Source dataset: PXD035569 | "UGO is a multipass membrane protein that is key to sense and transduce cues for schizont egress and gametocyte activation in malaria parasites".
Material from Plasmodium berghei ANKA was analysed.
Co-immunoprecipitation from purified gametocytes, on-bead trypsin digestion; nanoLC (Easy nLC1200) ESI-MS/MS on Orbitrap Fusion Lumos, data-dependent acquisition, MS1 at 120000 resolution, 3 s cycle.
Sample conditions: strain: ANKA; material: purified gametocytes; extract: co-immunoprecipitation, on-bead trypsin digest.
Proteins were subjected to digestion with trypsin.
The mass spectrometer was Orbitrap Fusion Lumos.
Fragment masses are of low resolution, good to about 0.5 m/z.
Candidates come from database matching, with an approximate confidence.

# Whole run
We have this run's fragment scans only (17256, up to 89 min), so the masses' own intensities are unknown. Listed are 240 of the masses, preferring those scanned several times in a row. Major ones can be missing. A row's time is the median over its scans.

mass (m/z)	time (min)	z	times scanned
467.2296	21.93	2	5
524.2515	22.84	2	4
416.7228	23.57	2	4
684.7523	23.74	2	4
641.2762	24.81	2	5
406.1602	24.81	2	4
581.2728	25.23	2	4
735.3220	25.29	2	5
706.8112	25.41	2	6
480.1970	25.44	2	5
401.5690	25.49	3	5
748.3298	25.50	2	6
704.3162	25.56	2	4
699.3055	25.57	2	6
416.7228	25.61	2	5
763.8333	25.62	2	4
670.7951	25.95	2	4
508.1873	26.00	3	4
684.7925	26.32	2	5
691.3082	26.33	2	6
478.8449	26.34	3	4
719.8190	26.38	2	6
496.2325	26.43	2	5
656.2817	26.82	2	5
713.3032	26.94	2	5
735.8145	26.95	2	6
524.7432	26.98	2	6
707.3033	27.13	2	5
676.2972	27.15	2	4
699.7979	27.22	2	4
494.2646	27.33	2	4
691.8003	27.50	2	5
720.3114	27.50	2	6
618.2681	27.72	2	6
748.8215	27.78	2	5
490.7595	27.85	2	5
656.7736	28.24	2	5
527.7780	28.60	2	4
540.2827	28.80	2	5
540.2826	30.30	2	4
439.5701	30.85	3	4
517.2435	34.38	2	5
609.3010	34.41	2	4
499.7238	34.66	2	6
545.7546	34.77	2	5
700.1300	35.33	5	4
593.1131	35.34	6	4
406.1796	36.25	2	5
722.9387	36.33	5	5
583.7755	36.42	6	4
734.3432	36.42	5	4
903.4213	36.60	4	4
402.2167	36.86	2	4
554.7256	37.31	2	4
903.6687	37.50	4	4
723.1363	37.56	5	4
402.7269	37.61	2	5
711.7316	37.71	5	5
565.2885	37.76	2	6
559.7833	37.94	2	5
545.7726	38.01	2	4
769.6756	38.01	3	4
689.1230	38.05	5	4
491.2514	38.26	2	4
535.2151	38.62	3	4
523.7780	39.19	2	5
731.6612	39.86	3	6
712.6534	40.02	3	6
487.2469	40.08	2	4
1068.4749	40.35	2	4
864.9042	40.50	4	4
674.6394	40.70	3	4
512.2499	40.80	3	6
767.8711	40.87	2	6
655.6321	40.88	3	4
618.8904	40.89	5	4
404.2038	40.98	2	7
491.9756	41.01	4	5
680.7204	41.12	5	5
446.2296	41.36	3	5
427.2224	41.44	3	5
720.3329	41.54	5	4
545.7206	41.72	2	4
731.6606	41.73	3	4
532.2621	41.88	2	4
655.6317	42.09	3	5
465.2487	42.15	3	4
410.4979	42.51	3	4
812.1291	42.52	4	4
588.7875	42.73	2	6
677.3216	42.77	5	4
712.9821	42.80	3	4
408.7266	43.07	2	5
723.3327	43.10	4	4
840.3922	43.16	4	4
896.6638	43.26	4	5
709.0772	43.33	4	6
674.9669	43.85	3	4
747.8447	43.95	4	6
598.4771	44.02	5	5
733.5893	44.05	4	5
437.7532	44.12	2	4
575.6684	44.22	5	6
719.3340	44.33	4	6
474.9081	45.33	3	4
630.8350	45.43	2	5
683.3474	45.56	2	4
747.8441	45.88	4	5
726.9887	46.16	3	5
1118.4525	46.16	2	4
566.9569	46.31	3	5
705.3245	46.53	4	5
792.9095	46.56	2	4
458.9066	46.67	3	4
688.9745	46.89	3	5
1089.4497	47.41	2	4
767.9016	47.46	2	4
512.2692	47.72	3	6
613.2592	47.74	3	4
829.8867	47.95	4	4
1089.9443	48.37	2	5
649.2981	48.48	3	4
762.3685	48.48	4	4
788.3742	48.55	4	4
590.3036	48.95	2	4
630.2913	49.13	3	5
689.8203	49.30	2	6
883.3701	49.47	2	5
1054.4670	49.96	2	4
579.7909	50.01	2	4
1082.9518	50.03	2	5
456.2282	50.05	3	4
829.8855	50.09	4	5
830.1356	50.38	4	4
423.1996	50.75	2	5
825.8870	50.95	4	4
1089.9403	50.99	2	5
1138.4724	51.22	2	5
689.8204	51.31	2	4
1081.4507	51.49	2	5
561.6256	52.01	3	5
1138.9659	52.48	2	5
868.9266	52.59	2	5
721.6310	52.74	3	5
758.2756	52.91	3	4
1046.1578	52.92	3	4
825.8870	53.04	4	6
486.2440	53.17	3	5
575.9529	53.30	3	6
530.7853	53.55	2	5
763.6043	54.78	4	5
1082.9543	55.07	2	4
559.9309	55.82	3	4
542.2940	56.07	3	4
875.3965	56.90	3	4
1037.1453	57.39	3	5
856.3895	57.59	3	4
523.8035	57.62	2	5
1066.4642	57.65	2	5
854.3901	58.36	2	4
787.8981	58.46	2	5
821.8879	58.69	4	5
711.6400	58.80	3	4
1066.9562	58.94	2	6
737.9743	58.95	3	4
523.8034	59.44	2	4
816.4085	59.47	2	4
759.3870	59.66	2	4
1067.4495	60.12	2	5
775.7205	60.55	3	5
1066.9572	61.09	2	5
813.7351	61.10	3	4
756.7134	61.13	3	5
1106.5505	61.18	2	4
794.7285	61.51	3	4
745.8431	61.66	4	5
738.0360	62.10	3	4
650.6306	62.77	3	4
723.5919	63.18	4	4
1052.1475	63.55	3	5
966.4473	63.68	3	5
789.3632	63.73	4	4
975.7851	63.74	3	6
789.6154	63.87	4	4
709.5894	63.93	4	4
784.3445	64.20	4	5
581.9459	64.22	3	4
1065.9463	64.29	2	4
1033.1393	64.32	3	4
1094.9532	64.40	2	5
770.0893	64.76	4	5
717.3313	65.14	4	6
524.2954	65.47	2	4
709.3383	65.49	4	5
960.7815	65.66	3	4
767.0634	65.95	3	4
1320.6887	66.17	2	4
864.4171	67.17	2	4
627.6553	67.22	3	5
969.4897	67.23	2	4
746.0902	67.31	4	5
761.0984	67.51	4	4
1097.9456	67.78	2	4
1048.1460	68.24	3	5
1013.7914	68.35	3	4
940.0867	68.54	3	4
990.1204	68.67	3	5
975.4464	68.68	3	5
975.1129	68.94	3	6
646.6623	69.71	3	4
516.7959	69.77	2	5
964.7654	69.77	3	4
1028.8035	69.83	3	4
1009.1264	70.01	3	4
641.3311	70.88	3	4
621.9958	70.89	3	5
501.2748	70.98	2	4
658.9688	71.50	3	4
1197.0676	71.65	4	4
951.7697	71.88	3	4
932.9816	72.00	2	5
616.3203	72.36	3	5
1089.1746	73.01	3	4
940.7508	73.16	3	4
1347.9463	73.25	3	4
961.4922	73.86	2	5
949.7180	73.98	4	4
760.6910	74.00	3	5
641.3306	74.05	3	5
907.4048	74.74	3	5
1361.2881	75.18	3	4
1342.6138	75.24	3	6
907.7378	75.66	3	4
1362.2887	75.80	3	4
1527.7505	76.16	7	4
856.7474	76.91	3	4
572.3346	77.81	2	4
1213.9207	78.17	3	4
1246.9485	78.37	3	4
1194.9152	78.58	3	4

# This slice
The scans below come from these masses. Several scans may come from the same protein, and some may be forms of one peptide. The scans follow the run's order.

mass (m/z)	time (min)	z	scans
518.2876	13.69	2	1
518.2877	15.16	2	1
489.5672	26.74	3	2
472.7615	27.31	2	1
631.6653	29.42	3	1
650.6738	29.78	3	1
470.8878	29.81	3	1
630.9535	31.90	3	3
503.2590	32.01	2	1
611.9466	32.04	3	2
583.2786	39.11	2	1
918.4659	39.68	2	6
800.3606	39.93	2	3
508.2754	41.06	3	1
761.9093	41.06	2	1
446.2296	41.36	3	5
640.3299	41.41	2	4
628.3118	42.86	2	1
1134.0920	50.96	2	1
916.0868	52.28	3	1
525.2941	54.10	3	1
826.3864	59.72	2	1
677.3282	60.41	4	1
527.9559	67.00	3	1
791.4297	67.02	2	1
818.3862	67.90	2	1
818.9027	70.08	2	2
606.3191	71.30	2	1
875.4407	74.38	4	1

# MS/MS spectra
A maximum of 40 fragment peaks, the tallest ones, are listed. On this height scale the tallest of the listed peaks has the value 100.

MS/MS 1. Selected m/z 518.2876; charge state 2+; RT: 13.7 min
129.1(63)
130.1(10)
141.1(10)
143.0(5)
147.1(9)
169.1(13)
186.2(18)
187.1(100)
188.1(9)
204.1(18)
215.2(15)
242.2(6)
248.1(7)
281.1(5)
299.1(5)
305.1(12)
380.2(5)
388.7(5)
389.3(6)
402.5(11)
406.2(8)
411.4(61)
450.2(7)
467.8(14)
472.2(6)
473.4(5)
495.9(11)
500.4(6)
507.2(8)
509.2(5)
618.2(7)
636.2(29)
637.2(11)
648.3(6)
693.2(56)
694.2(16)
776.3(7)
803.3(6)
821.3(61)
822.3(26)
Explained peaks:
a2: 187.1
y7: 821.3
y7²⁺: 411.4
y6: 693.2
y5: 636.2
y7 M+1: 822.3
y1: 204.1
y6 M+1: 694.2
b2: 215.2
y8²⁺: 467.8
y2: 305.1
y5 M+1: 637.2
y3: 406.2
y4: 507.2
y7-H2O: 803.3
ID: TLKGETTTK(cam)
Confidence in the match: about even, 45%
Alternatives: TLKGE(cam)TTTK (less likely, 20%)
These differ only in where the modification sits.
Source protein: Immunoglobulin G-binding protein G (spg, P06654, Streptococcus sp.), a common contaminant, if the peptide is right

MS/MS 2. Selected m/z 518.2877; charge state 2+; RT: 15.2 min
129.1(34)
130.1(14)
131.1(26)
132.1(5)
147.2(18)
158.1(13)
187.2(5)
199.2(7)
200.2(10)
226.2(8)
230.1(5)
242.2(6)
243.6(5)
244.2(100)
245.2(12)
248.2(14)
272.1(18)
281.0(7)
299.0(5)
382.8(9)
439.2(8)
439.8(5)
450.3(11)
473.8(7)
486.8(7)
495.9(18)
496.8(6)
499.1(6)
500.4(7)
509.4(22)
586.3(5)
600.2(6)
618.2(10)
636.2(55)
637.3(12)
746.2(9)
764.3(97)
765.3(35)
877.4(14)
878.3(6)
Explained peaks:
a2: 244.2
y7: 764.3
y6: 636.2
y7 M+1: 765.3
y1-H2O: 129.1
a1: 131.1
precursor-H2O²⁺: 509.4
b2: 272.1
y1: 147.2
y8: 877.4
y2: 248.2
y6 M+1: 637.3
y4: 450.3
y6-H2O: 618.2
y7-H2O: 746.2
y7²⁺: 382.8
y8 M+1: 878.3
y2-H2O: 230.1
b5: 586.3
ID: (cam)-TLKGETTTK
Confidence in the match: highly likely, 85%
Source protein: Immunoglobulin G-binding protein G (spg, P06654, Streptococcus sp.), a common contaminant

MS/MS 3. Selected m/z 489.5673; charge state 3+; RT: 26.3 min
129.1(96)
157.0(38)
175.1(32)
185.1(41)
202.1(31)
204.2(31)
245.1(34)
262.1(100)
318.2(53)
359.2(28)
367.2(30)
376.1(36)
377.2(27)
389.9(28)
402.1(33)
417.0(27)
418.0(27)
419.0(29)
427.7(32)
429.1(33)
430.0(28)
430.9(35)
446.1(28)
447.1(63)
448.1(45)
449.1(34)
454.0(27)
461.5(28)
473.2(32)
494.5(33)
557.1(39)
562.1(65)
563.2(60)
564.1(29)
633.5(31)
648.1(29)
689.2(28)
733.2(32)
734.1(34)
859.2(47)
Explained peaks: nothing assigned
ID: none found

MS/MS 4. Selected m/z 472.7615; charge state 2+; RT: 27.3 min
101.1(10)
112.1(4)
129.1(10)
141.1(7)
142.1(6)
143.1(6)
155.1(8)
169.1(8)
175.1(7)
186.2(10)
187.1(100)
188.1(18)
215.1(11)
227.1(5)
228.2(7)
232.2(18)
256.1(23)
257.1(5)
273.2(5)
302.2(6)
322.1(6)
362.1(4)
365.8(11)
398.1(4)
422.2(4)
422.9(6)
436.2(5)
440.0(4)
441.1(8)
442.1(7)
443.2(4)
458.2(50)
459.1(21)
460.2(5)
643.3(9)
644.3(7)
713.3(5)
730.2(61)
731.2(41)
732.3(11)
Explained peaks:
a2: 187.1
y6: 730.2
y4: 458.2
y4 M+1: 459.1
y2: 232.2
b2: 215.1
y6²⁺: 365.8
y5: 643.3
y4-NH3: 441.1
y1: 175.1
b3: 302.2
y7²⁺: 422.2
ID: TISK(cam)PEGR
Confidence in the match: highly likely, 90%

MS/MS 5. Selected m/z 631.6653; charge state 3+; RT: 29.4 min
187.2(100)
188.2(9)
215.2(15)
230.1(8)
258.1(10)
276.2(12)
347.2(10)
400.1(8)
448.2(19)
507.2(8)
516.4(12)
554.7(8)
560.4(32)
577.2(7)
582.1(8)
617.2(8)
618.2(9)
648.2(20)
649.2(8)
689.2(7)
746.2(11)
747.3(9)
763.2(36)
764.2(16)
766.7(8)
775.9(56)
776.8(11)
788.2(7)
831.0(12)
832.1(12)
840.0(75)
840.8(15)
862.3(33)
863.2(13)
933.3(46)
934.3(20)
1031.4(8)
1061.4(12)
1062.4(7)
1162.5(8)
Explained peaks:
y16²⁺: 840.0
y15²⁺: 775.9
y9: 933.3
y7: 763.2
y8: 862.3
y16³⁺: 560.4
y9 M+1: 934.3
y6: 648.2
y4: 448.2
y7 M+1: 764.2
y8 M+1: 863.2
y10: 1061.4
y2: 276.2
y16-H2O²⁺: 831.0
b10²⁺: 516.4
y7-NH3: 746.2
y3: 347.2
y6 M+1: 649.2
y11²⁺: 582.1
y11: 1162.5
b10: 1031.4
b4: 400.1
b10-H2O²⁺: 507.2
y10 M+1: 1062.4
y5: 577.2
ID: TLKGETTTKAVDAETAEK
Confidence in the match: almost certain, 99%
Source protein: Immunoglobulin G-binding protein G (spg, P06654, Streptococcus sp.), a common contaminant

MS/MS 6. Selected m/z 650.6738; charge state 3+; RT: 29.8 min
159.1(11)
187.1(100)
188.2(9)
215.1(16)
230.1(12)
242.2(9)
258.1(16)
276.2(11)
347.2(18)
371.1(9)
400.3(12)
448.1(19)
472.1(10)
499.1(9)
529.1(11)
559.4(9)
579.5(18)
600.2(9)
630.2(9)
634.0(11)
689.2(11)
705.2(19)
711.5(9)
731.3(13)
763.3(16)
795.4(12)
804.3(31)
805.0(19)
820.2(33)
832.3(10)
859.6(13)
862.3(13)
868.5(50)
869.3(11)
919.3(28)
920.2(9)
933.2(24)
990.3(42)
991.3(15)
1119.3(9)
Against scan 5, the neutral mass is about 57.03 Da heavier. The peaks in common include scan 5's b4, y2, y3 and y4. Moved by the same mass: that scan's y5 to 634.0, y6 to 705.2, y7 to 820.2, y8 to 919.3, y9 to 990.3.
Explained peaks:
a2: 187.1
y16²⁺: 868.5
y9: 990.3
y7: 820.2
y15²⁺: 804.3
y8: 919.3
y4: 448.1
y6: 705.2
y16³⁺: 579.5
y3: 347.2
y2-H2O: 258.1
b2: 215.1
y9 M+1: 991.3
y16-H2O²⁺: 859.6
b7: 731.3
y15-H2O²⁺: 795.4
b4: 400.3
y5: 634.0
y2: 276.2
b5: 529.1
b8: 832.3
y13²⁺: 711.5
y8 M+1: 920.2
b6: 630.2
ID: TLKGETTTKAVDAE(cam)TAEK
Confidence in the match: more likely than not, 80%
Alternatives: TLKGETTTK(cam)AVDAETAEK (less likely, 5%)
These differ only in where the modification sits.
Source protein: Immunoglobulin G-binding protein G (spg, P06654, Streptococcus sp.), a common contaminant

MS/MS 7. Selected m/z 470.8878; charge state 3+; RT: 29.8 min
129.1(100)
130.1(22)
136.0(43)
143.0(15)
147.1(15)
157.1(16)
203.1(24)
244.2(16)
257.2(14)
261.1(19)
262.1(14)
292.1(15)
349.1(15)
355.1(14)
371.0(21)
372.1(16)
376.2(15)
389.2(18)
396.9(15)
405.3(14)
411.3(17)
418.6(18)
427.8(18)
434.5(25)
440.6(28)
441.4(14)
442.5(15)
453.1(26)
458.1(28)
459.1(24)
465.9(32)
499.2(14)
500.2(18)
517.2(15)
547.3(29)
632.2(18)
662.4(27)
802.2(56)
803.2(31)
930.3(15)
Explained peaks:
y1-H2O: 129.1
y7: 802.2
imm Y: 136.0
y8²⁺: 465.9
y7 M+1: 803.2
y9²⁺: 547.3
y11²⁺: 662.4
a4: 453.1
b2: 203.1
y2: 261.1
y3: 389.2
y4-NH3: 500.2
y5: 632.2
y1: 147.1
y4: 517.2
y8: 930.3
y4-H2O: 499.2
ID: SN(deam)DYKGLDQQNK
Confidence in the match: almost certain, 98%
Source protein: Plasmodium RESA N-terminal domain-containing protein (PBANKA_1229000, A0A509AMG6)

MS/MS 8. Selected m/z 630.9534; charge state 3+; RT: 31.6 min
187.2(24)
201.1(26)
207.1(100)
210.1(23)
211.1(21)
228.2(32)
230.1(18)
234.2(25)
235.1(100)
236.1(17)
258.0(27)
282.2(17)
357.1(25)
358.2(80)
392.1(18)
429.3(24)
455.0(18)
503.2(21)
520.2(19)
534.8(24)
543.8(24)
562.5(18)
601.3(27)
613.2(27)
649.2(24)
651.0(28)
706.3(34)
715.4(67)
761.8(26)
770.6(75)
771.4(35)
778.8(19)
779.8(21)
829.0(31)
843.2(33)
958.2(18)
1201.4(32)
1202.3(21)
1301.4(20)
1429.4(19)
Explained peaks:
b2: 235.1
a2: 207.1
y12²⁺: 715.4
y12-H2O²⁺: 706.3
y7: 843.2
y10: 1201.4
y14²⁺: 829.0
y11²⁺: 651.0
y10²⁺: 601.3
b10-NH3²⁺ or b10-H2O²⁺: 613.2
y2: 234.2
y9²⁺: 543.8
y9-H2O²⁺: 534.8
y6: 649.2
y5-NH3: 503.2
y13²⁺: 779.8
y10 M+1: 1202.3
y12: 1429.4
y5: 520.2
b13²⁺: 778.8
y4: 392.1
y8: 958.2
ID: YAVQEVDQDH(cam)EQGTSK
Confidence in the match: about even, 40%
Alternatives: YAVQEVDQDHE(cam)QGTSK (less likely, 25%); YAVQEVDQD(cam)HEQGTSK (less likely, 5%)
These differ only in where the modification sits.
Source protein: Plasmodium RESA N-terminal domain-containing protein (PBANKA_1229000, A0A509AMG6), if the peptide is right

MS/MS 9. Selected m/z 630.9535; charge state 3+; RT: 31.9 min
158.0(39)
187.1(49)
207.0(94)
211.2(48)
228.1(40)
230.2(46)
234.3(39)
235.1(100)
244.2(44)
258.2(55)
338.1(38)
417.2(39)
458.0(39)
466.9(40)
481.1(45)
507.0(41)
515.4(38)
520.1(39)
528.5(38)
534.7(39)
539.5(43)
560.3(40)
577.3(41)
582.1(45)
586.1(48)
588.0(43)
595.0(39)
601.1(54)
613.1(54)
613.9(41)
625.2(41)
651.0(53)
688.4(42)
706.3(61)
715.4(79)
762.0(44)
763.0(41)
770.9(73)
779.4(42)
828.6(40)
Explained peaks:
b2: 235.1
a2: 207.0
y12²⁺: 715.4
y6: 706.3
y11²⁺: 651.0
precursor-H2O³⁺: 625.2
y5 or y13³⁺: 520.1
y2: 234.3
ID: YAVQEVDQDHE(cam)QGTSK
Confidence in the match: less likely, 30%
Alternatives: YAVQEVDQDH(cam)EQGTSK (less likely, 10%); YAVQEVD(cam)QDHEQGTSK (less likely, 10%); YAVQEVDQDHEQGTSK(cam) (less likely, 5%)
These differ only in where the modification sits.
Source protein: Plasmodium RESA N-terminal domain-containing protein (PBANKA_1229000, A0A509AMG6), if the peptide is right

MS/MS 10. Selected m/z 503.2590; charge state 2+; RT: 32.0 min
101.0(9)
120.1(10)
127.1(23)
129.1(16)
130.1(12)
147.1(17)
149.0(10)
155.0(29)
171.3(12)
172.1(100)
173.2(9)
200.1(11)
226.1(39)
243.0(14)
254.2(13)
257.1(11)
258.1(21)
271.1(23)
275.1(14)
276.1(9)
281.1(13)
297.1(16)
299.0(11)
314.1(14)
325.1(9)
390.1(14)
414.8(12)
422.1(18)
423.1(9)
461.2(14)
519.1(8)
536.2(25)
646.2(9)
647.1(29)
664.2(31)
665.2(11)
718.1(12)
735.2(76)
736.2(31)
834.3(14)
Explained peaks:
b2: 172.1
y6: 735.2
y5: 664.2
y6 M+1: 736.2
b2-NH3: 155.0
y5-NH3: 647.1
y4: 536.2
b3: 271.1
y2-NH3: 258.1
y3: 422.1
y1: 147.1
y7: 834.3
a3: 243.0
y2: 275.1
b3-NH3: 254.2
y5 M+1: 665.2
y2-H2O: 257.1
imm F: 120.1
b4-NH3: 325.1
y4-NH3: 519.1
ID: GNVAQNFQK
Confidence in the match: almost certain, 99%
Source protein: Plasmodium RESA N-terminal domain-containing protein (PBANKA_1229000, A0A509AMG6)

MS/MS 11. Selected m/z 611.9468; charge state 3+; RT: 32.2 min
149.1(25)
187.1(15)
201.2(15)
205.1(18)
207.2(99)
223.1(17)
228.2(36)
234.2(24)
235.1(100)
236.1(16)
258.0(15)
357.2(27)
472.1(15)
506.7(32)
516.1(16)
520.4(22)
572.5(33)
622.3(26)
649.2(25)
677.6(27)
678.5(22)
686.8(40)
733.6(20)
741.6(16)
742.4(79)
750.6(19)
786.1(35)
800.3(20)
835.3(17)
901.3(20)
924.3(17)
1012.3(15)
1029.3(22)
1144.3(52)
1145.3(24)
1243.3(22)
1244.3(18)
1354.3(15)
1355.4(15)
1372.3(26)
Explained peaks:
b2: 235.1
a2: 207.2
y10: 1144.3
y12²⁺: 686.8
y7: 786.1
y10²⁺: 572.5
y12-H2O²⁺: 677.6
y12: 1372.3
y11²⁺: 622.3
y6: 649.2
y10 M+1: 1145.3
y2: 234.2
y11: 1243.3
y9: 1029.3
y14²⁺: 800.3
y8: 901.3
b13²⁺ or y13²⁺: 750.6
y11 M+1: 1244.3
b15-H2O²⁺: 835.3
y12-NH3: 1355.4
y9-NH3: 1012.3
ID: YAVQEVDQDHEQGTSK
Confidence in the match: almost certain, 99%
Source protein: Plasmodium RESA N-terminal domain-containing protein (PBANKA_1229000, A0A509AMG6)

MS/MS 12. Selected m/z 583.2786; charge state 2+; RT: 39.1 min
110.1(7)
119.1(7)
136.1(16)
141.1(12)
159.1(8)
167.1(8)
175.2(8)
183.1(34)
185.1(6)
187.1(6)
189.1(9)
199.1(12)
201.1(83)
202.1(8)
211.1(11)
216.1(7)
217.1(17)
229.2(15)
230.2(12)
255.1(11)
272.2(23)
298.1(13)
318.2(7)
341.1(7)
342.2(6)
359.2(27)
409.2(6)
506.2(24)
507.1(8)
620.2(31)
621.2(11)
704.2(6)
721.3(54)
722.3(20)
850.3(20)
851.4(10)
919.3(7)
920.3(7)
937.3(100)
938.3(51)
Explained peaks:
y8: 937.3
a2: 201.1
y6: 721.3
y8 M+1: 938.3
y5: 620.2
y3: 359.2
y4: 506.2
y2: 272.2
y7: 850.3
y6 M+1: 722.3
b2: 229.2
b3-H2O: 298.1
y5 M+1: 621.2
b2-H2O: 211.1
y2-NH3: 255.1
y7 M+1: 851.4
y1: 175.2
y4 M+1: 507.1
y3-H2O: 341.1
y8-H2O: 919.3
y6-NH3: 704.2
ID: EVSETNFSPR
Confidence in the match: almost certain, 99%
Source protein: Plasmodium RESA N-terminal domain-containing protein (PBANKA_1229000, A0A509AMG6)

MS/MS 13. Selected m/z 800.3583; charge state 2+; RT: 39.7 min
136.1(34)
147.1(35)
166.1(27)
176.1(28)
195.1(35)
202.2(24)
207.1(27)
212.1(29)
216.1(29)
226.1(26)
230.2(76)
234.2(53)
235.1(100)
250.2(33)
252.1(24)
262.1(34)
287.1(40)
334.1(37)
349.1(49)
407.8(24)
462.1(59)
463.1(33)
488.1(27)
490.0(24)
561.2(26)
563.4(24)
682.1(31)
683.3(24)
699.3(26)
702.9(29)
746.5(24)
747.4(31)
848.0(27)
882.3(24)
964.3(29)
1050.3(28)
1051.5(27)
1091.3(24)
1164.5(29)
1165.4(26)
Explained peaks:
y4: 462.1
y2: 234.2
y3: 349.1
y1: 147.1
imm Y: 136.1
y7: 747.4
y11: 1164.5
y2-H2O: 216.1
y10: 1050.3
y5: 561.2
y11 M+1: 1165.4
ID: ASNYNSDTDAVIDSK
Confidence in the match: almost certain, 99%
Source protein: Plasmodium RESA N-terminal domain-containing protein (PBANKA_1229000, A0A509AMG6)

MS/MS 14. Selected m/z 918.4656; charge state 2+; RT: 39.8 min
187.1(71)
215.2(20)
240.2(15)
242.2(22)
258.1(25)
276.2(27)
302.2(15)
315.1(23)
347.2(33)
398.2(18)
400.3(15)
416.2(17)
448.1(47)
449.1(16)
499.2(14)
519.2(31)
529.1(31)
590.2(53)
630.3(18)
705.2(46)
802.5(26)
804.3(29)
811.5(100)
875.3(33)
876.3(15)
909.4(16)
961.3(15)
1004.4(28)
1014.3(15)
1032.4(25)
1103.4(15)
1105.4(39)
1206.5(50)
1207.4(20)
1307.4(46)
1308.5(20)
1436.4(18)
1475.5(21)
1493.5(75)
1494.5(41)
Explained peaks:
y16²⁺: 811.5
y15: 1493.5
a2: 187.1
y6: 590.2
y12: 1206.5
y4: 448.1
y13: 1307.4
y7: 705.2
y15 M+1: 1494.5
y11: 1105.4
y3: 347.2
y9: 875.3
b5: 529.1
y5: 519.2
y8: 804.3
y10: 1004.4
y2: 276.2
y16-H2O²⁺: 802.5
b10: 1032.4
a3: 315.1
y15-H2O: 1475.5
y12 M+1: 1207.4
b2: 215.2
y13 M+1: 1308.5
b6: 630.3
y14: 1436.4
precursor-H2O²⁺: 909.4
y4 M+1: 449.1
b10-H2O: 1014.3
b9: 961.3
y9 M+1: 876.3
b4: 400.3
ID: TLKGETTTEAVDAATAEK
Confidence in the match: almost certain, 99%
Source protein: Immunoglobulin G-binding protein G (spg, P06654, Streptococcus sp.), a common contaminant

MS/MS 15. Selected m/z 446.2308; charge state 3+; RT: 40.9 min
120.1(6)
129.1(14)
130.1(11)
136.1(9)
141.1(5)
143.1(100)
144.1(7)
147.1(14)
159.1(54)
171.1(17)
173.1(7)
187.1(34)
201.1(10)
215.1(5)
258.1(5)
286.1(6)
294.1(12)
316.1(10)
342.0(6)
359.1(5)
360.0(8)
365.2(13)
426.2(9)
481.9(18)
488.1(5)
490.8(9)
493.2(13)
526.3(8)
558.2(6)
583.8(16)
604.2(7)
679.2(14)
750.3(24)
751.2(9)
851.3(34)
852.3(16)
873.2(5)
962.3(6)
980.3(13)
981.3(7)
Explained peaks:
a2: 143.1
y7: 851.3
y6: 750.3
y8-H2O²⁺: 481.9
b2: 171.1
y10²⁺: 583.8
y7 M+1: 852.3
y1: 147.1
y5: 679.2
y3: 365.2
y8: 980.3
y4: 493.2
y2: 294.1
y7²⁺: 426.2
y6 M+1: 751.2
y8²⁺: 490.8
y9²⁺: 526.3
y8 M+1: 981.3
y8-H2O: 962.3
imm F: 120.1
b3: 286.1
a3: 258.1
ID: AVDAETAE(cam)KAFK
Confidence in the match: more likely than not, 80%
Alternatives: AVDAETAEK(cam)AFK (less likely, 5%)
These differ only in where the modification sits.
Source protein: Immunoglobulin G-binding protein G (spg, P06654, Streptococcus sp.), a common contaminant

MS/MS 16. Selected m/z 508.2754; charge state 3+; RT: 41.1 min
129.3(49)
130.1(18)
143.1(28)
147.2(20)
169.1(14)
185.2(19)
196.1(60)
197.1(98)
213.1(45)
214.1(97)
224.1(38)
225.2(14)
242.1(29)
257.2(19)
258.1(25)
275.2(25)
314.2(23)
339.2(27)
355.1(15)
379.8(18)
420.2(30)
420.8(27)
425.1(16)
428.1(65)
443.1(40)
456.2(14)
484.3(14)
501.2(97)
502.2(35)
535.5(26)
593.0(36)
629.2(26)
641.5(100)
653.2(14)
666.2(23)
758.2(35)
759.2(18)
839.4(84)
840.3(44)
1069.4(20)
Explained peaks:
y11²⁺: 641.5
y4: 501.2
a2: 214.1
y7: 839.4
y11³⁺: 428.1
y7 M+1: 840.3
b2-H2O: 224.1
y10²⁺: 593.0
y4 M+1: 502.2
y7²⁺: 420.2
b2: 242.1
b3: 339.2
y9²⁺: 535.5
y5: 629.2
y2-NH3: 258.1
y2: 275.2
b6-H2O: 666.2
y1: 147.2
y9: 1069.4
y2-H2O: 257.2
y4-NH3: 484.3
ID: QLPDTEPLKPEQK
Confidence in the match: almost certain, 99%
Source protein: Plasmodium RESA N-terminal domain-containing protein (PBANKA_1229000, A0A509AMG6)

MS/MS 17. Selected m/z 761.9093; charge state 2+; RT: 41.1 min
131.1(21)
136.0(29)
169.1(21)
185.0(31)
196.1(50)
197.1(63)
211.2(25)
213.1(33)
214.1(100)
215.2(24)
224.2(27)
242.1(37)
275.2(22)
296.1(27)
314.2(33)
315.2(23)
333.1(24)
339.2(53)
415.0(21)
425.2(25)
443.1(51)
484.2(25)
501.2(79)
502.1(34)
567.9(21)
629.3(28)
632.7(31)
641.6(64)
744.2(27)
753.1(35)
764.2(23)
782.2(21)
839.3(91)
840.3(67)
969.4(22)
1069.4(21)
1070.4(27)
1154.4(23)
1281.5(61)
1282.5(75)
Same neutral mass as scan 16, in a different charge state and at about the same time. Shared peaks include scan 16's b2, b3, y2, y4, y5, y7, y9 and y11²⁺.
Explained peaks:
a2: 214.1
y7: 839.3
y4: 501.2
y11²⁺: 641.6
y11: 1281.5
b3: 339.2
b2: 242.1
precursor-H2O²⁺: 753.1
y4 M+1: 502.1
y5: 629.3
b2-H2O: 224.2
y4-NH3: 484.2
y2: 275.2
y9: 1069.4
ID: QLPDTEPLKPEQK
Confidence in the match: almost certain, 99%
Source protein: Plasmodium RESA N-terminal domain-containing protein (PBANKA_1229000, A0A509AMG6)

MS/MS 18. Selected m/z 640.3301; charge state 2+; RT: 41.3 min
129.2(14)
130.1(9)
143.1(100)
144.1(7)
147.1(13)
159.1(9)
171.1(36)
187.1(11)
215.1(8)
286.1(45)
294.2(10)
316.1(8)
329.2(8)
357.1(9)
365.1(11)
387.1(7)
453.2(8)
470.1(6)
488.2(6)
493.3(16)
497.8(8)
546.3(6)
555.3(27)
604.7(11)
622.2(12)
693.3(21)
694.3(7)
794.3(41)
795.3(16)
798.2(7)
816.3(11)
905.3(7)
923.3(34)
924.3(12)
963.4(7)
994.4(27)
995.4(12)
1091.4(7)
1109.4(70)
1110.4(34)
Explained peaks:
a2: 143.1
y10: 1109.4
b3: 286.1
y7: 794.3
b2: 171.1
y8: 923.3
y10 M+1: 1110.4
y9: 994.4
y10²⁺: 555.3
y6: 693.3
y4: 493.3
y7 M+1: 795.3
y1-H2O: 129.2
y1: 147.1
y5: 622.2
y9 M+1: 995.4
y8 M+1: 924.3
y3: 365.1
y11²⁺: 604.7
y2: 294.2
b4: 357.1
y8-H2O²⁺: 453.2
a4: 329.2
y9²⁺: 497.8
y10-H2O: 1091.4
y8-H2O: 905.3
y6 M+1: 694.3
y10-H2O²⁺: 546.3
ID: AVDAETAEKAFK
Confidence in the match: almost certain, 99%
Source protein: Immunoglobulin G-binding protein G (spg, P06654, Streptococcus sp.), a common contaminant

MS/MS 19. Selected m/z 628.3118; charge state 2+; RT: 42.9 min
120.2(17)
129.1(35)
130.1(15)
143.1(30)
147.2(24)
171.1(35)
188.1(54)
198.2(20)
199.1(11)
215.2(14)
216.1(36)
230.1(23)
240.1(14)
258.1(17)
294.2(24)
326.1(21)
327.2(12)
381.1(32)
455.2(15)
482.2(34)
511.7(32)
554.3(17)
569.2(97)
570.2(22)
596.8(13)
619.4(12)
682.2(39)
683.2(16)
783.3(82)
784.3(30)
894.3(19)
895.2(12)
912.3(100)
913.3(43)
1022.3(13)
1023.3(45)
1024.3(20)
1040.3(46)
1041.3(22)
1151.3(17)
Explained peaks:
y8: 912.3
y5: 569.2
y7: 783.3
a2: 188.1
y9: 1040.3
y8 M+1: 913.3
y6: 682.2
b2: 216.1
y1-H2O: 129.1
y4: 482.2
y3: 381.1
y7 M+1: 784.3
y1: 147.2
y2: 294.2
y9 M+1: 1041.3
y5 M+1: 570.2
b3-H2O: 326.1
b2-H2O: 198.2
imm F: 120.2
y6 M+1: 683.2
b4-H2O: 455.2
y9-H2O: 1022.3
precursor-H2O²⁺: 619.4
ID: NTQETISTSFK
Confidence in the match: almost certain, 99%
Source protein: Plasmodium RESA N-terminal domain-containing protein (PBANKA_1229000, A0A509AMG6)

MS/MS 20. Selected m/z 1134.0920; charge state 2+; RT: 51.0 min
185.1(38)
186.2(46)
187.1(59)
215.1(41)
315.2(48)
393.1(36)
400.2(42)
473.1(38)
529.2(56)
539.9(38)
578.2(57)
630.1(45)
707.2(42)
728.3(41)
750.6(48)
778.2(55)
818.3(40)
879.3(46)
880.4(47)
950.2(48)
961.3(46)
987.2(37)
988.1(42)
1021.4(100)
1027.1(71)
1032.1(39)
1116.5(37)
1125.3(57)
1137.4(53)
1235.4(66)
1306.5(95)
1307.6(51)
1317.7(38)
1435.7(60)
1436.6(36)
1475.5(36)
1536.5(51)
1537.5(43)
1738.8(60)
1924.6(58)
Against scan 14, the neutral mass is about 431.25 Da heavier. The peaks in common include that scan's b2, b4, b5, b6 and b9. Moved by the same mass: scan 14's y2 to 707.2 (y5 here), y3 to 778.2 (y6 here), y4 to 879.3 (y7 here), y5 to 950.2 (y8 here), y6 to 1021.4 (y9 here).
Explained peaks:
y9: 1021.4
y12: 1306.5
y19²⁺: 1027.1
y11: 1235.4
y16: 1738.8
y13: 1435.7
a2: 187.1
y18: 1924.6
precursor-H2O²⁺: 1125.3
y4: 578.2
b5: 529.2
y6: 778.2
y12 M+1: 1307.6
y14: 1536.5
y8: 950.2
a3: 315.2
b9: 961.3
y7: 879.3
b6: 630.1
y14 M+1: 1537.5
y5: 707.2
b4: 400.2
b2: 215.1
y13 M+1: 1436.6
y3: 393.1
ID: TLKGETTTEAVDAATAEK(cam)VFK
Confidence in the match: more likely than not, 80%
Alternatives: TLKGETTTEAVDAATAE(cam)KVFK (less likely, 5%)
These differ only in where the modification sits.
Source protein: Immunoglobulin G-binding protein G (spg, P06654, Streptococcus sp.), a common contaminant

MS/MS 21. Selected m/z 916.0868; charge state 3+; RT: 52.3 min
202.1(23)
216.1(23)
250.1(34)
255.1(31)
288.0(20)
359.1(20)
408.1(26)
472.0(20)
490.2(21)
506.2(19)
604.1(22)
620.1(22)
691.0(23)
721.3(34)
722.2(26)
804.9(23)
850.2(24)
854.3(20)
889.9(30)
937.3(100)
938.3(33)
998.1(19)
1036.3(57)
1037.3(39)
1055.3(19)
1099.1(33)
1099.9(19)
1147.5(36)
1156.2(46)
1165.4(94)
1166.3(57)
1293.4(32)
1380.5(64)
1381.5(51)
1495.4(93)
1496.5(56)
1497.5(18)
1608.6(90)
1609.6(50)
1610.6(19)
Against scan 13, the neutral mass is about 1146.54 Da heavier. Moved by the same mass: that scan's y1 to 1293.4 (y11 here), y2 to 1380.5 (y12 here), y3 to 1495.4 (y13 here), y4 to 1608.6 (y14 here).
Explained peaks:
y8: 937.3
y10: 1165.4
y13: 1495.4
y14: 1608.6
y12: 1380.5
y9: 1036.3
y10 M+1: 1166.3
y13 M+1: 1496.5
y12 M+1: 1381.5
y14 M+1: 1609.6
y21²⁺: 1156.2
y9 M+1: 1037.3
y6: 721.3
y20²⁺: 1099.1
y8 M+1: 938.3
y11: 1293.4
y16²⁺: 889.9
a4: 408.1
y7: 850.2
y12²⁺: 691.0
y14²⁺: 804.9
y5: 620.1
y3: 359.1
y15²⁺: 854.3
y4: 506.2
y18²⁺: 998.1
ID: ASNYNSDTDAVIDSKEVSETNFSPR
Confidence in the match: almost certain, 99%
Source protein: Plasmodium RESA N-terminal domain-containing protein (PBANKA_1229000, A0A509AMG6)

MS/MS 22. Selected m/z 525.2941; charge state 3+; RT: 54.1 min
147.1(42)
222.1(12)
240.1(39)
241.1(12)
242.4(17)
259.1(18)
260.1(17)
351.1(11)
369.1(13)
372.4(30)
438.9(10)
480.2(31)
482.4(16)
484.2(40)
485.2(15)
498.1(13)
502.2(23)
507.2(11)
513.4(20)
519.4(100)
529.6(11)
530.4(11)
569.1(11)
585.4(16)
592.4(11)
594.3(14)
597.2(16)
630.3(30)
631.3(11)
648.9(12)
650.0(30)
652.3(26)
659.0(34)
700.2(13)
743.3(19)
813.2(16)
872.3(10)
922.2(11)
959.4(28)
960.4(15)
Explained peaks:
precursor-H2O³⁺: 519.4
y1: 147.1
b2-H2O: 240.1
y11²⁺: 659.0
y8²⁺: 480.2
y5: 630.3
y6²⁺: 372.4
y8: 959.4
y4: 502.2
y6: 743.3
y2: 260.1
y10-H2O²⁺: 585.4
y12³⁺: 482.4
b7-H2O: 813.2
b5-H2O: 597.2
y8 M+1: 960.4
y10²⁺: 594.3
b3-H2O: 369.1
b4-H2O: 498.1
b11-H2O²⁺: 648.9
b10-H2O²⁺: 592.4
y9²⁺: 529.6
y5 M+1: 631.3
y7: 872.3
ID: EKEEVSELKELLK
Confidence in the match: almost certain, 99%
Source protein: Plasmodium RESA N-terminal domain-containing protein (PBANKA_1229000, A0A509AMG6)

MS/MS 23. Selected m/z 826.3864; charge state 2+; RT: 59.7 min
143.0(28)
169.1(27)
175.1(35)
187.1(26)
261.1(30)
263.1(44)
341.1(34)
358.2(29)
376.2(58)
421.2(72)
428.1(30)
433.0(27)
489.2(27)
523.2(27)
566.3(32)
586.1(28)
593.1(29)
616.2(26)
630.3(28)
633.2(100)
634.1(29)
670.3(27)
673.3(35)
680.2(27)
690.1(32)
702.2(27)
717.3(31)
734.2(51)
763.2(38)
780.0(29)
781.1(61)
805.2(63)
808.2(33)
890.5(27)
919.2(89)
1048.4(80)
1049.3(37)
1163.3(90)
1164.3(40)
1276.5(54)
Explained peaks:
y5: 633.2
y10: 1163.3
y8: 919.2
y9: 1048.4
y3: 421.2
y7: 805.2
b3: 376.2
y11: 1276.5
y6: 734.2
y10 M+1: 1164.3
y9 M+1: 1049.3
y1: 175.1
y5 M+1: 634.1
b5-H2O: 586.1
b4: 489.2
y5-NH3: 616.2
ID: IDM(ox)LDENATPDVFR
Confidence in the match: almost certain, 99%
Source protein: Plasmodium RESA N-terminal domain-containing protein (PBANKA_1229000, A0A509AMG6)

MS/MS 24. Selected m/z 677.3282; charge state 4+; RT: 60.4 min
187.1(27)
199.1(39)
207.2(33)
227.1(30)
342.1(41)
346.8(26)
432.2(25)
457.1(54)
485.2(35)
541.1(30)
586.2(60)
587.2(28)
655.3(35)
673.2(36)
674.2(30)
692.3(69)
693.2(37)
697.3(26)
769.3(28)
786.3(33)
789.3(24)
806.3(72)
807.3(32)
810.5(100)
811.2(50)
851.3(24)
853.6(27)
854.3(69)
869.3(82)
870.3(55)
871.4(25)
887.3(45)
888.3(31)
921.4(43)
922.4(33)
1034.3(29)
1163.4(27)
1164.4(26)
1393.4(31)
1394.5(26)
Explained peaks:
y13²⁺: 810.5
b8-H2O: 869.3
y6: 806.3
y5: 692.3
b5: 586.2
b8-H2O M+1: 870.3
b8: 887.3
y7: 921.4
y5 M+1: 693.2
b6: 673.2
b4: 485.2
b6-H2O: 655.3
a2: 207.2
b7: 786.3
y6 M+1: 807.3
b8 M+1: 888.3
y11: 1393.4
y8: 1034.3
b7-NH3: 769.3
b5 M+1: 587.2
y9: 1163.4
y14²⁺: 853.6
y11²⁺: 697.3
y5²⁺: 346.8
y11 M+1: 1394.5
y9 M+1: 1164.4
y3: 432.2
y6-NH3: 789.3
ID: SFLHTSLTISPEDDEIDNPYREK
Confidence in the match: almost certain, 99%
Source protein: Plasmodium RESA N-terminal domain-containing protein (PBANKA_1229000, A0A509AMG6)

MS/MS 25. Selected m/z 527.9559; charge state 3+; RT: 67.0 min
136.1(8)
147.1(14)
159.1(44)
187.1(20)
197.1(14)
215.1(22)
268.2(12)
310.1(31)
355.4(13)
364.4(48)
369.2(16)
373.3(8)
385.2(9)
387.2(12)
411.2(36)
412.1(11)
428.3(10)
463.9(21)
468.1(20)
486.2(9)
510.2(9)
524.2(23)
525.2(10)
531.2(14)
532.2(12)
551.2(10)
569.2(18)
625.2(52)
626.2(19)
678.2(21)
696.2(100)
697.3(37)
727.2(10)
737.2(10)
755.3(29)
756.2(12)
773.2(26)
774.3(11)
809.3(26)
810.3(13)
Explained peaks:
y6: 696.2
y5: 625.2
imm W: 159.1
y6 M+1: 697.3
y3: 411.2
y2: 310.1
b6-H2O: 755.3
b6: 773.2
y7: 809.3
y4: 524.2
a2: 215.1
b4-H2O: 468.1
y5 M+1: 626.2
b5-H2O: 569.2
y1: 147.1
y7 M+1: 810.3
b6²⁺: 387.2
b6-H2O M+1: 756.2
b6 M+1: 774.3
y3 M+1: 412.1
y12²⁺: 727.2
y4 M+1: 525.2
b4: 486.2
imm Y: 136.1
ID: EIKDTWLATLTYK
Confidence in the match: almost certain, 99%
Source protein: Plasmodium RESA N-terminal domain-containing protein (PBANKA_1229000, A0A509AMG6)

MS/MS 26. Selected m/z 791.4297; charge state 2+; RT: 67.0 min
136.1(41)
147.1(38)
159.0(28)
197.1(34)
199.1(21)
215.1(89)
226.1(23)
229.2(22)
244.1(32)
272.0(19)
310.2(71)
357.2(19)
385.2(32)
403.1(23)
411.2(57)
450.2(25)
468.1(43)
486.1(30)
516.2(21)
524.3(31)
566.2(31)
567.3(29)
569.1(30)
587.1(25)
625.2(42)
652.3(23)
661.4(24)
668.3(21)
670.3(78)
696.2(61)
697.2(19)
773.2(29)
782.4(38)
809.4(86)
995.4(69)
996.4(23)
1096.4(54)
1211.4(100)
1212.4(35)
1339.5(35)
The same neutral mass as scan 25, at another charge and at about the same time. Recurring here: that scan's b6, y1, y2, y3, y4, y5, y6 and y7.
Explained peaks:
y10: 1211.4
a2: 215.1
y7: 809.4
y11²⁺: 670.3
y2: 310.2
y8: 995.4
y6: 696.2
y3: 411.2
y9: 1096.4
b4-H2O: 468.1
y5: 625.2
imm Y: 136.1
y1: 147.1
precursor-H2O²⁺: 782.4
y11: 1339.5
y10 M+1: 1212.4
y4: 524.3
b4: 486.1
b5-H2O: 569.1
b6: 773.2
imm W: 159.0
b5: 587.1
y11-H2O²⁺: 661.4
y8 M+1: 996.4
y6 M+1: 697.2
ID: EIKDTWLATLTYK
Confidence in the match: almost certain, 99%
Source protein: Plasmodium RESA N-terminal domain-containing protein (PBANKA_1229000, A0A509AMG6)

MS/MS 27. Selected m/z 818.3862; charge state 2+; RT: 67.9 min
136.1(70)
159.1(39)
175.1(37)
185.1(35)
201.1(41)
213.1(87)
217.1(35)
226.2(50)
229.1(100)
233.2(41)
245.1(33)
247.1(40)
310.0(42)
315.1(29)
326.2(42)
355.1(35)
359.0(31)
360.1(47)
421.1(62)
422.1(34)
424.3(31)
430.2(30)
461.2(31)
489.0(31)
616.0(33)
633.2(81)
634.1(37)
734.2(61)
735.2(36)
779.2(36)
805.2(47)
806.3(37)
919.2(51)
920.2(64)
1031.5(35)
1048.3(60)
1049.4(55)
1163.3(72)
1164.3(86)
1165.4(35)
Relative to scan 23, the neutral mass is about 16.00 Da lighter. The peaks in common include that scan's y1, y3, y5, y6, y7, y8, y9 and y10. Shifted by that mass: that scan's b3 to 360.1.
Explained peaks:
b2: 229.1
y5: 633.2
y10: 1163.3
y3: 421.1
y6: 734.2
y9: 1048.3
y8: 919.2
b3: 360.1
y7: 805.2
a2: 201.1
y5 M+1: 634.1
y1: 175.1
y6 M+1: 735.2
ID: IDMLDENATPDVFR
Confidence in the match: almost certain, 99%
Source protein: Plasmodium RESA N-terminal domain-containing protein (PBANKA_1229000, A0A509AMG6)

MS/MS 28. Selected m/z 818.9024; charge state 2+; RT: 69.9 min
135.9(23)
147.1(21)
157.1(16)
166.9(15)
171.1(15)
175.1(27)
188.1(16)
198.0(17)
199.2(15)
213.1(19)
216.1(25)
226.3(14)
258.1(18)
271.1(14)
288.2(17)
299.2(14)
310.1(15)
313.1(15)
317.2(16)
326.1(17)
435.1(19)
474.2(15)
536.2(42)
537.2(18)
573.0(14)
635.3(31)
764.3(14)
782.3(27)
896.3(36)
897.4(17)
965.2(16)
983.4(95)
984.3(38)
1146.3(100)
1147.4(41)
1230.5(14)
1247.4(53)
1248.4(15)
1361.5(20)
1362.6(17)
Explained peaks:
y9: 1146.3
y8: 983.4
y10: 1247.4
y4: 536.2
y9 M+1: 1147.4
y8 M+1: 984.3
y7: 896.3
y5: 635.3
y1 or b2: 175.1
y6: 782.3
imm Y: 135.9
a2: 147.1
y11: 1361.5
y3: 435.1
y4 M+1: 537.2
b3-H2O: 258.1
y7 M+1: 897.4
y2: 288.2
y11 M+1: 1362.6
y1-H2O or b2-H2O: 157.1
y10 M+1: 1248.4
y2-NH3: 271.1
y6-H2O: 764.3
y10-NH3: 1230.5
ID: SSTNTYSNFVTFIR
Confidence in the match: almost certain, 99%
Source protein: Plasmodium RESA N-terminal domain-containing protein (PBANKA_1229000, A0A509AMG6)

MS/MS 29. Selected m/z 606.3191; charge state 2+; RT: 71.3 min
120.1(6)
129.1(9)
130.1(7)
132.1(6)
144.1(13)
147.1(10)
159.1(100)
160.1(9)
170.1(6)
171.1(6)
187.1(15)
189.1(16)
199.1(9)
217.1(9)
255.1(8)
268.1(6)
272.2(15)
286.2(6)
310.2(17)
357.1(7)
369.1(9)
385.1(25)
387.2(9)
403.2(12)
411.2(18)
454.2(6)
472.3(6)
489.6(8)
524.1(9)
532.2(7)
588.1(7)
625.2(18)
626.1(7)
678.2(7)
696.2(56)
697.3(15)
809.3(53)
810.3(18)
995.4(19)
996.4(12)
Relative to scan 26, this peptide measures about 370.22 Da lighter. Shared peaks include that scan's y1, y2, y3, y4, y5, y6, y7 and y8. Moved by the same mass: scan 26's b5 to 217.1 (b2 here), b6 to 403.2 (b3 here).
Explained peaks:
imm W: 159.1
y6: 696.2
y7: 809.3
b3-H2O: 385.1
y8: 995.4
y5: 625.2
y3: 411.2
y7 M+1: 810.3
y2: 310.2
a2: 189.1
y6 M+1: 697.3
y8 M+1: 996.4
b3: 403.2
y1: 147.1
b2: 217.1
b2-H2O: 199.1
y4: 524.1
y1-H2O: 129.1
y6-H2O: 678.2
y5 M+1: 626.1
ID: DTWLATLTYK
Confidence in the match: almost certain, 99%
Source protein: Plasmodium RESA N-terminal domain-containing protein (PBANKA_1229000, A0A509AMG6)

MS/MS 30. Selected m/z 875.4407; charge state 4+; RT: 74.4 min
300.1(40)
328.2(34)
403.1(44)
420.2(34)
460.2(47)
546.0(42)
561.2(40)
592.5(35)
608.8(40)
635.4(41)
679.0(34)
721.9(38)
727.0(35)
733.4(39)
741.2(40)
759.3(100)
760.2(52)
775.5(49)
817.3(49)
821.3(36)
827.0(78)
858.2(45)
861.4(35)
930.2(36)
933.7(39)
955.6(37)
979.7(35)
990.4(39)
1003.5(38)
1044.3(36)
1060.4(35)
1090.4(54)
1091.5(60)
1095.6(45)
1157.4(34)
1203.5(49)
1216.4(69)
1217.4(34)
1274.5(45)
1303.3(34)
Explained peaks:
y7: 759.3
y15²⁺: 827.0
y10: 1090.4
y7 M+1: 760.2
b13²⁺: 817.3
y11: 1203.5
y4: 460.2
y12: 1274.5
b10²⁺: 635.4
y18²⁺: 990.4
y9: 1003.5
b17²⁺: 1044.3
b16²⁺: 979.7
ID: YKQESYDQNILHNPDIQHALSMIPSDSIIK via the M+1 peak
Confidence in the match: highly likely, 90%
Source protein: Plasmodium RESA N-terminal domain-containing protein (PBANKA_1229000, A0A509AMG6)

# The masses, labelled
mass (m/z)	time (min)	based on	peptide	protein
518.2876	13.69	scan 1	TLKGETTTK(cam) (only a guess)	spg of Streptococcus sp., a contaminant, if the peptide is right
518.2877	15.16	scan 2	(cam)-TLKGETTTK	spg of Streptococcus sp., a contaminant
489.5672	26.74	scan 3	no label	-
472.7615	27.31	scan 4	TISK(cam)PEGR	-
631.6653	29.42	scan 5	TLKGETTTKAVDAETAEK	spg of Streptococcus sp., a contaminant
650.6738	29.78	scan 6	TLKGETTTKAVDAE(cam)TAEK (site uncertain)	spg of Streptococcus sp., a contaminant
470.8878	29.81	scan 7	SN(deam)DYKGLDQQNK	Plasmodium RESA N-terminal domain-containing protein (A0A509AMG6)
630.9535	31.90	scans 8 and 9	YAVQEVDQDH(cam)EQGTSK (only a guess)	Plasmodium RESA N-terminal domain-containing protein (A0A509AMG6), if the peptide is right
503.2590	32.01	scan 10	GNVAQNFQK	Plasmodium RESA N-terminal domain-containing protein (A0A509AMG6)
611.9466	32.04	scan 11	YAVQEVDQDHEQGTSK	Plasmodium RESA N-terminal domain-containing protein (A0A509AMG6)
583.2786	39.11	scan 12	EVSETNFSPR	Plasmodium RESA N-terminal domain-containing protein (A0A509AMG6)
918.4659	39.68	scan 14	TLKGETTTEAVDAATAEK	spg of Streptococcus sp., a contaminant
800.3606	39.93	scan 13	ASNYNSDTDAVIDSK	Plasmodium RESA N-terminal domain-containing protein (A0A509AMG6)
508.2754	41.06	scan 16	QLPDTEPLKPEQK	Plasmodium RESA N-terminal domain-containing protein (A0A509AMG6)
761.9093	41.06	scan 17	QLPDTEPLKPEQK	Plasmodium RESA N-terminal domain-containing protein (A0A509AMG6)
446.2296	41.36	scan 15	AVDAETAE(cam)KAFK (site uncertain)	spg of Streptococcus sp., a contaminant
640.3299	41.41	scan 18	AVDAETAEKAFK	spg of Streptococcus sp., a contaminant
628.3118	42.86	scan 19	NTQETISTSFK	Plasmodium RESA N-terminal domain-containing protein (A0A509AMG6)
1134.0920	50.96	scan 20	TLKGETTTEAVDAATAEK(cam)VFK (site uncertain)	spg of Streptococcus sp., a contaminant
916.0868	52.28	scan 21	ASNYNSDTDAVIDSKEVSETNFSPR	Plasmodium RESA N-terminal domain-containing protein (A0A509AMG6)
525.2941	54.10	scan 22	EKEEVSELKELLK	Plasmodium RESA N-terminal domain-containing protein (A0A509AMG6)
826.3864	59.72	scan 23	IDM(ox)LDENATPDVFR	Plasmodium RESA N-terminal domain-containing protein (A0A509AMG6)
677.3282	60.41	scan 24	SFLHTSLTISPEDDEIDNPYREK	Plasmodium RESA N-terminal domain-containing protein (A0A509AMG6)
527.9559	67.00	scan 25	EIKDTWLATLTYK	Plasmodium RESA N-terminal domain-containing protein (A0A509AMG6)
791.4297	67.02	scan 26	EIKDTWLATLTYK	Plasmodium RESA N-terminal domain-containing protein (A0A509AMG6)
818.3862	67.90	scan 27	IDMLDENATPDVFR	Plasmodium RESA N-terminal domain-containing protein (A0A509AMG6)
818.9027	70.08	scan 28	SSTNTYSNFVTFIR	Plasmodium RESA N-terminal domain-containing protein (A0A509AMG6)
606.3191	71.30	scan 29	DTWLATLTYK	Plasmodium RESA N-terminal domain-containing protein (A0A509AMG6)
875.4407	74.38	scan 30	YKQESYDQNILHNPDIQHALSMIPSDSIIK via the M+1 peak	Plasmodium RESA N-terminal domain-containing protein (A0A509AMG6)

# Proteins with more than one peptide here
- Scans 2, 5, 6, 14, 15, 18 and 20: 5 peptides of Immunoglobulin G-binding protein G (spg, P06654, Streptococcus sp.), a common contaminant. These scans cover residues 237-257 and 307-327 of its 448 residues. Scan 1 may belong here too.
- Scans 7, 10, 11, 12, 13, 16, 17, 19, 21, 22, 23, 24, 25, 26, 27, 28, 29 and 30: 15 peptides of Plasmodium RESA N-terminal domain-containing protein (PBANKA_1229000, A0A509AMG6). These scans cover residues 157-165, 205-257, 276-304, 941-951, 954-990, 1008-1021, 1079-1105 and 1117-1129 of its 1139 residues. Scans 8 and 9 may belong here too.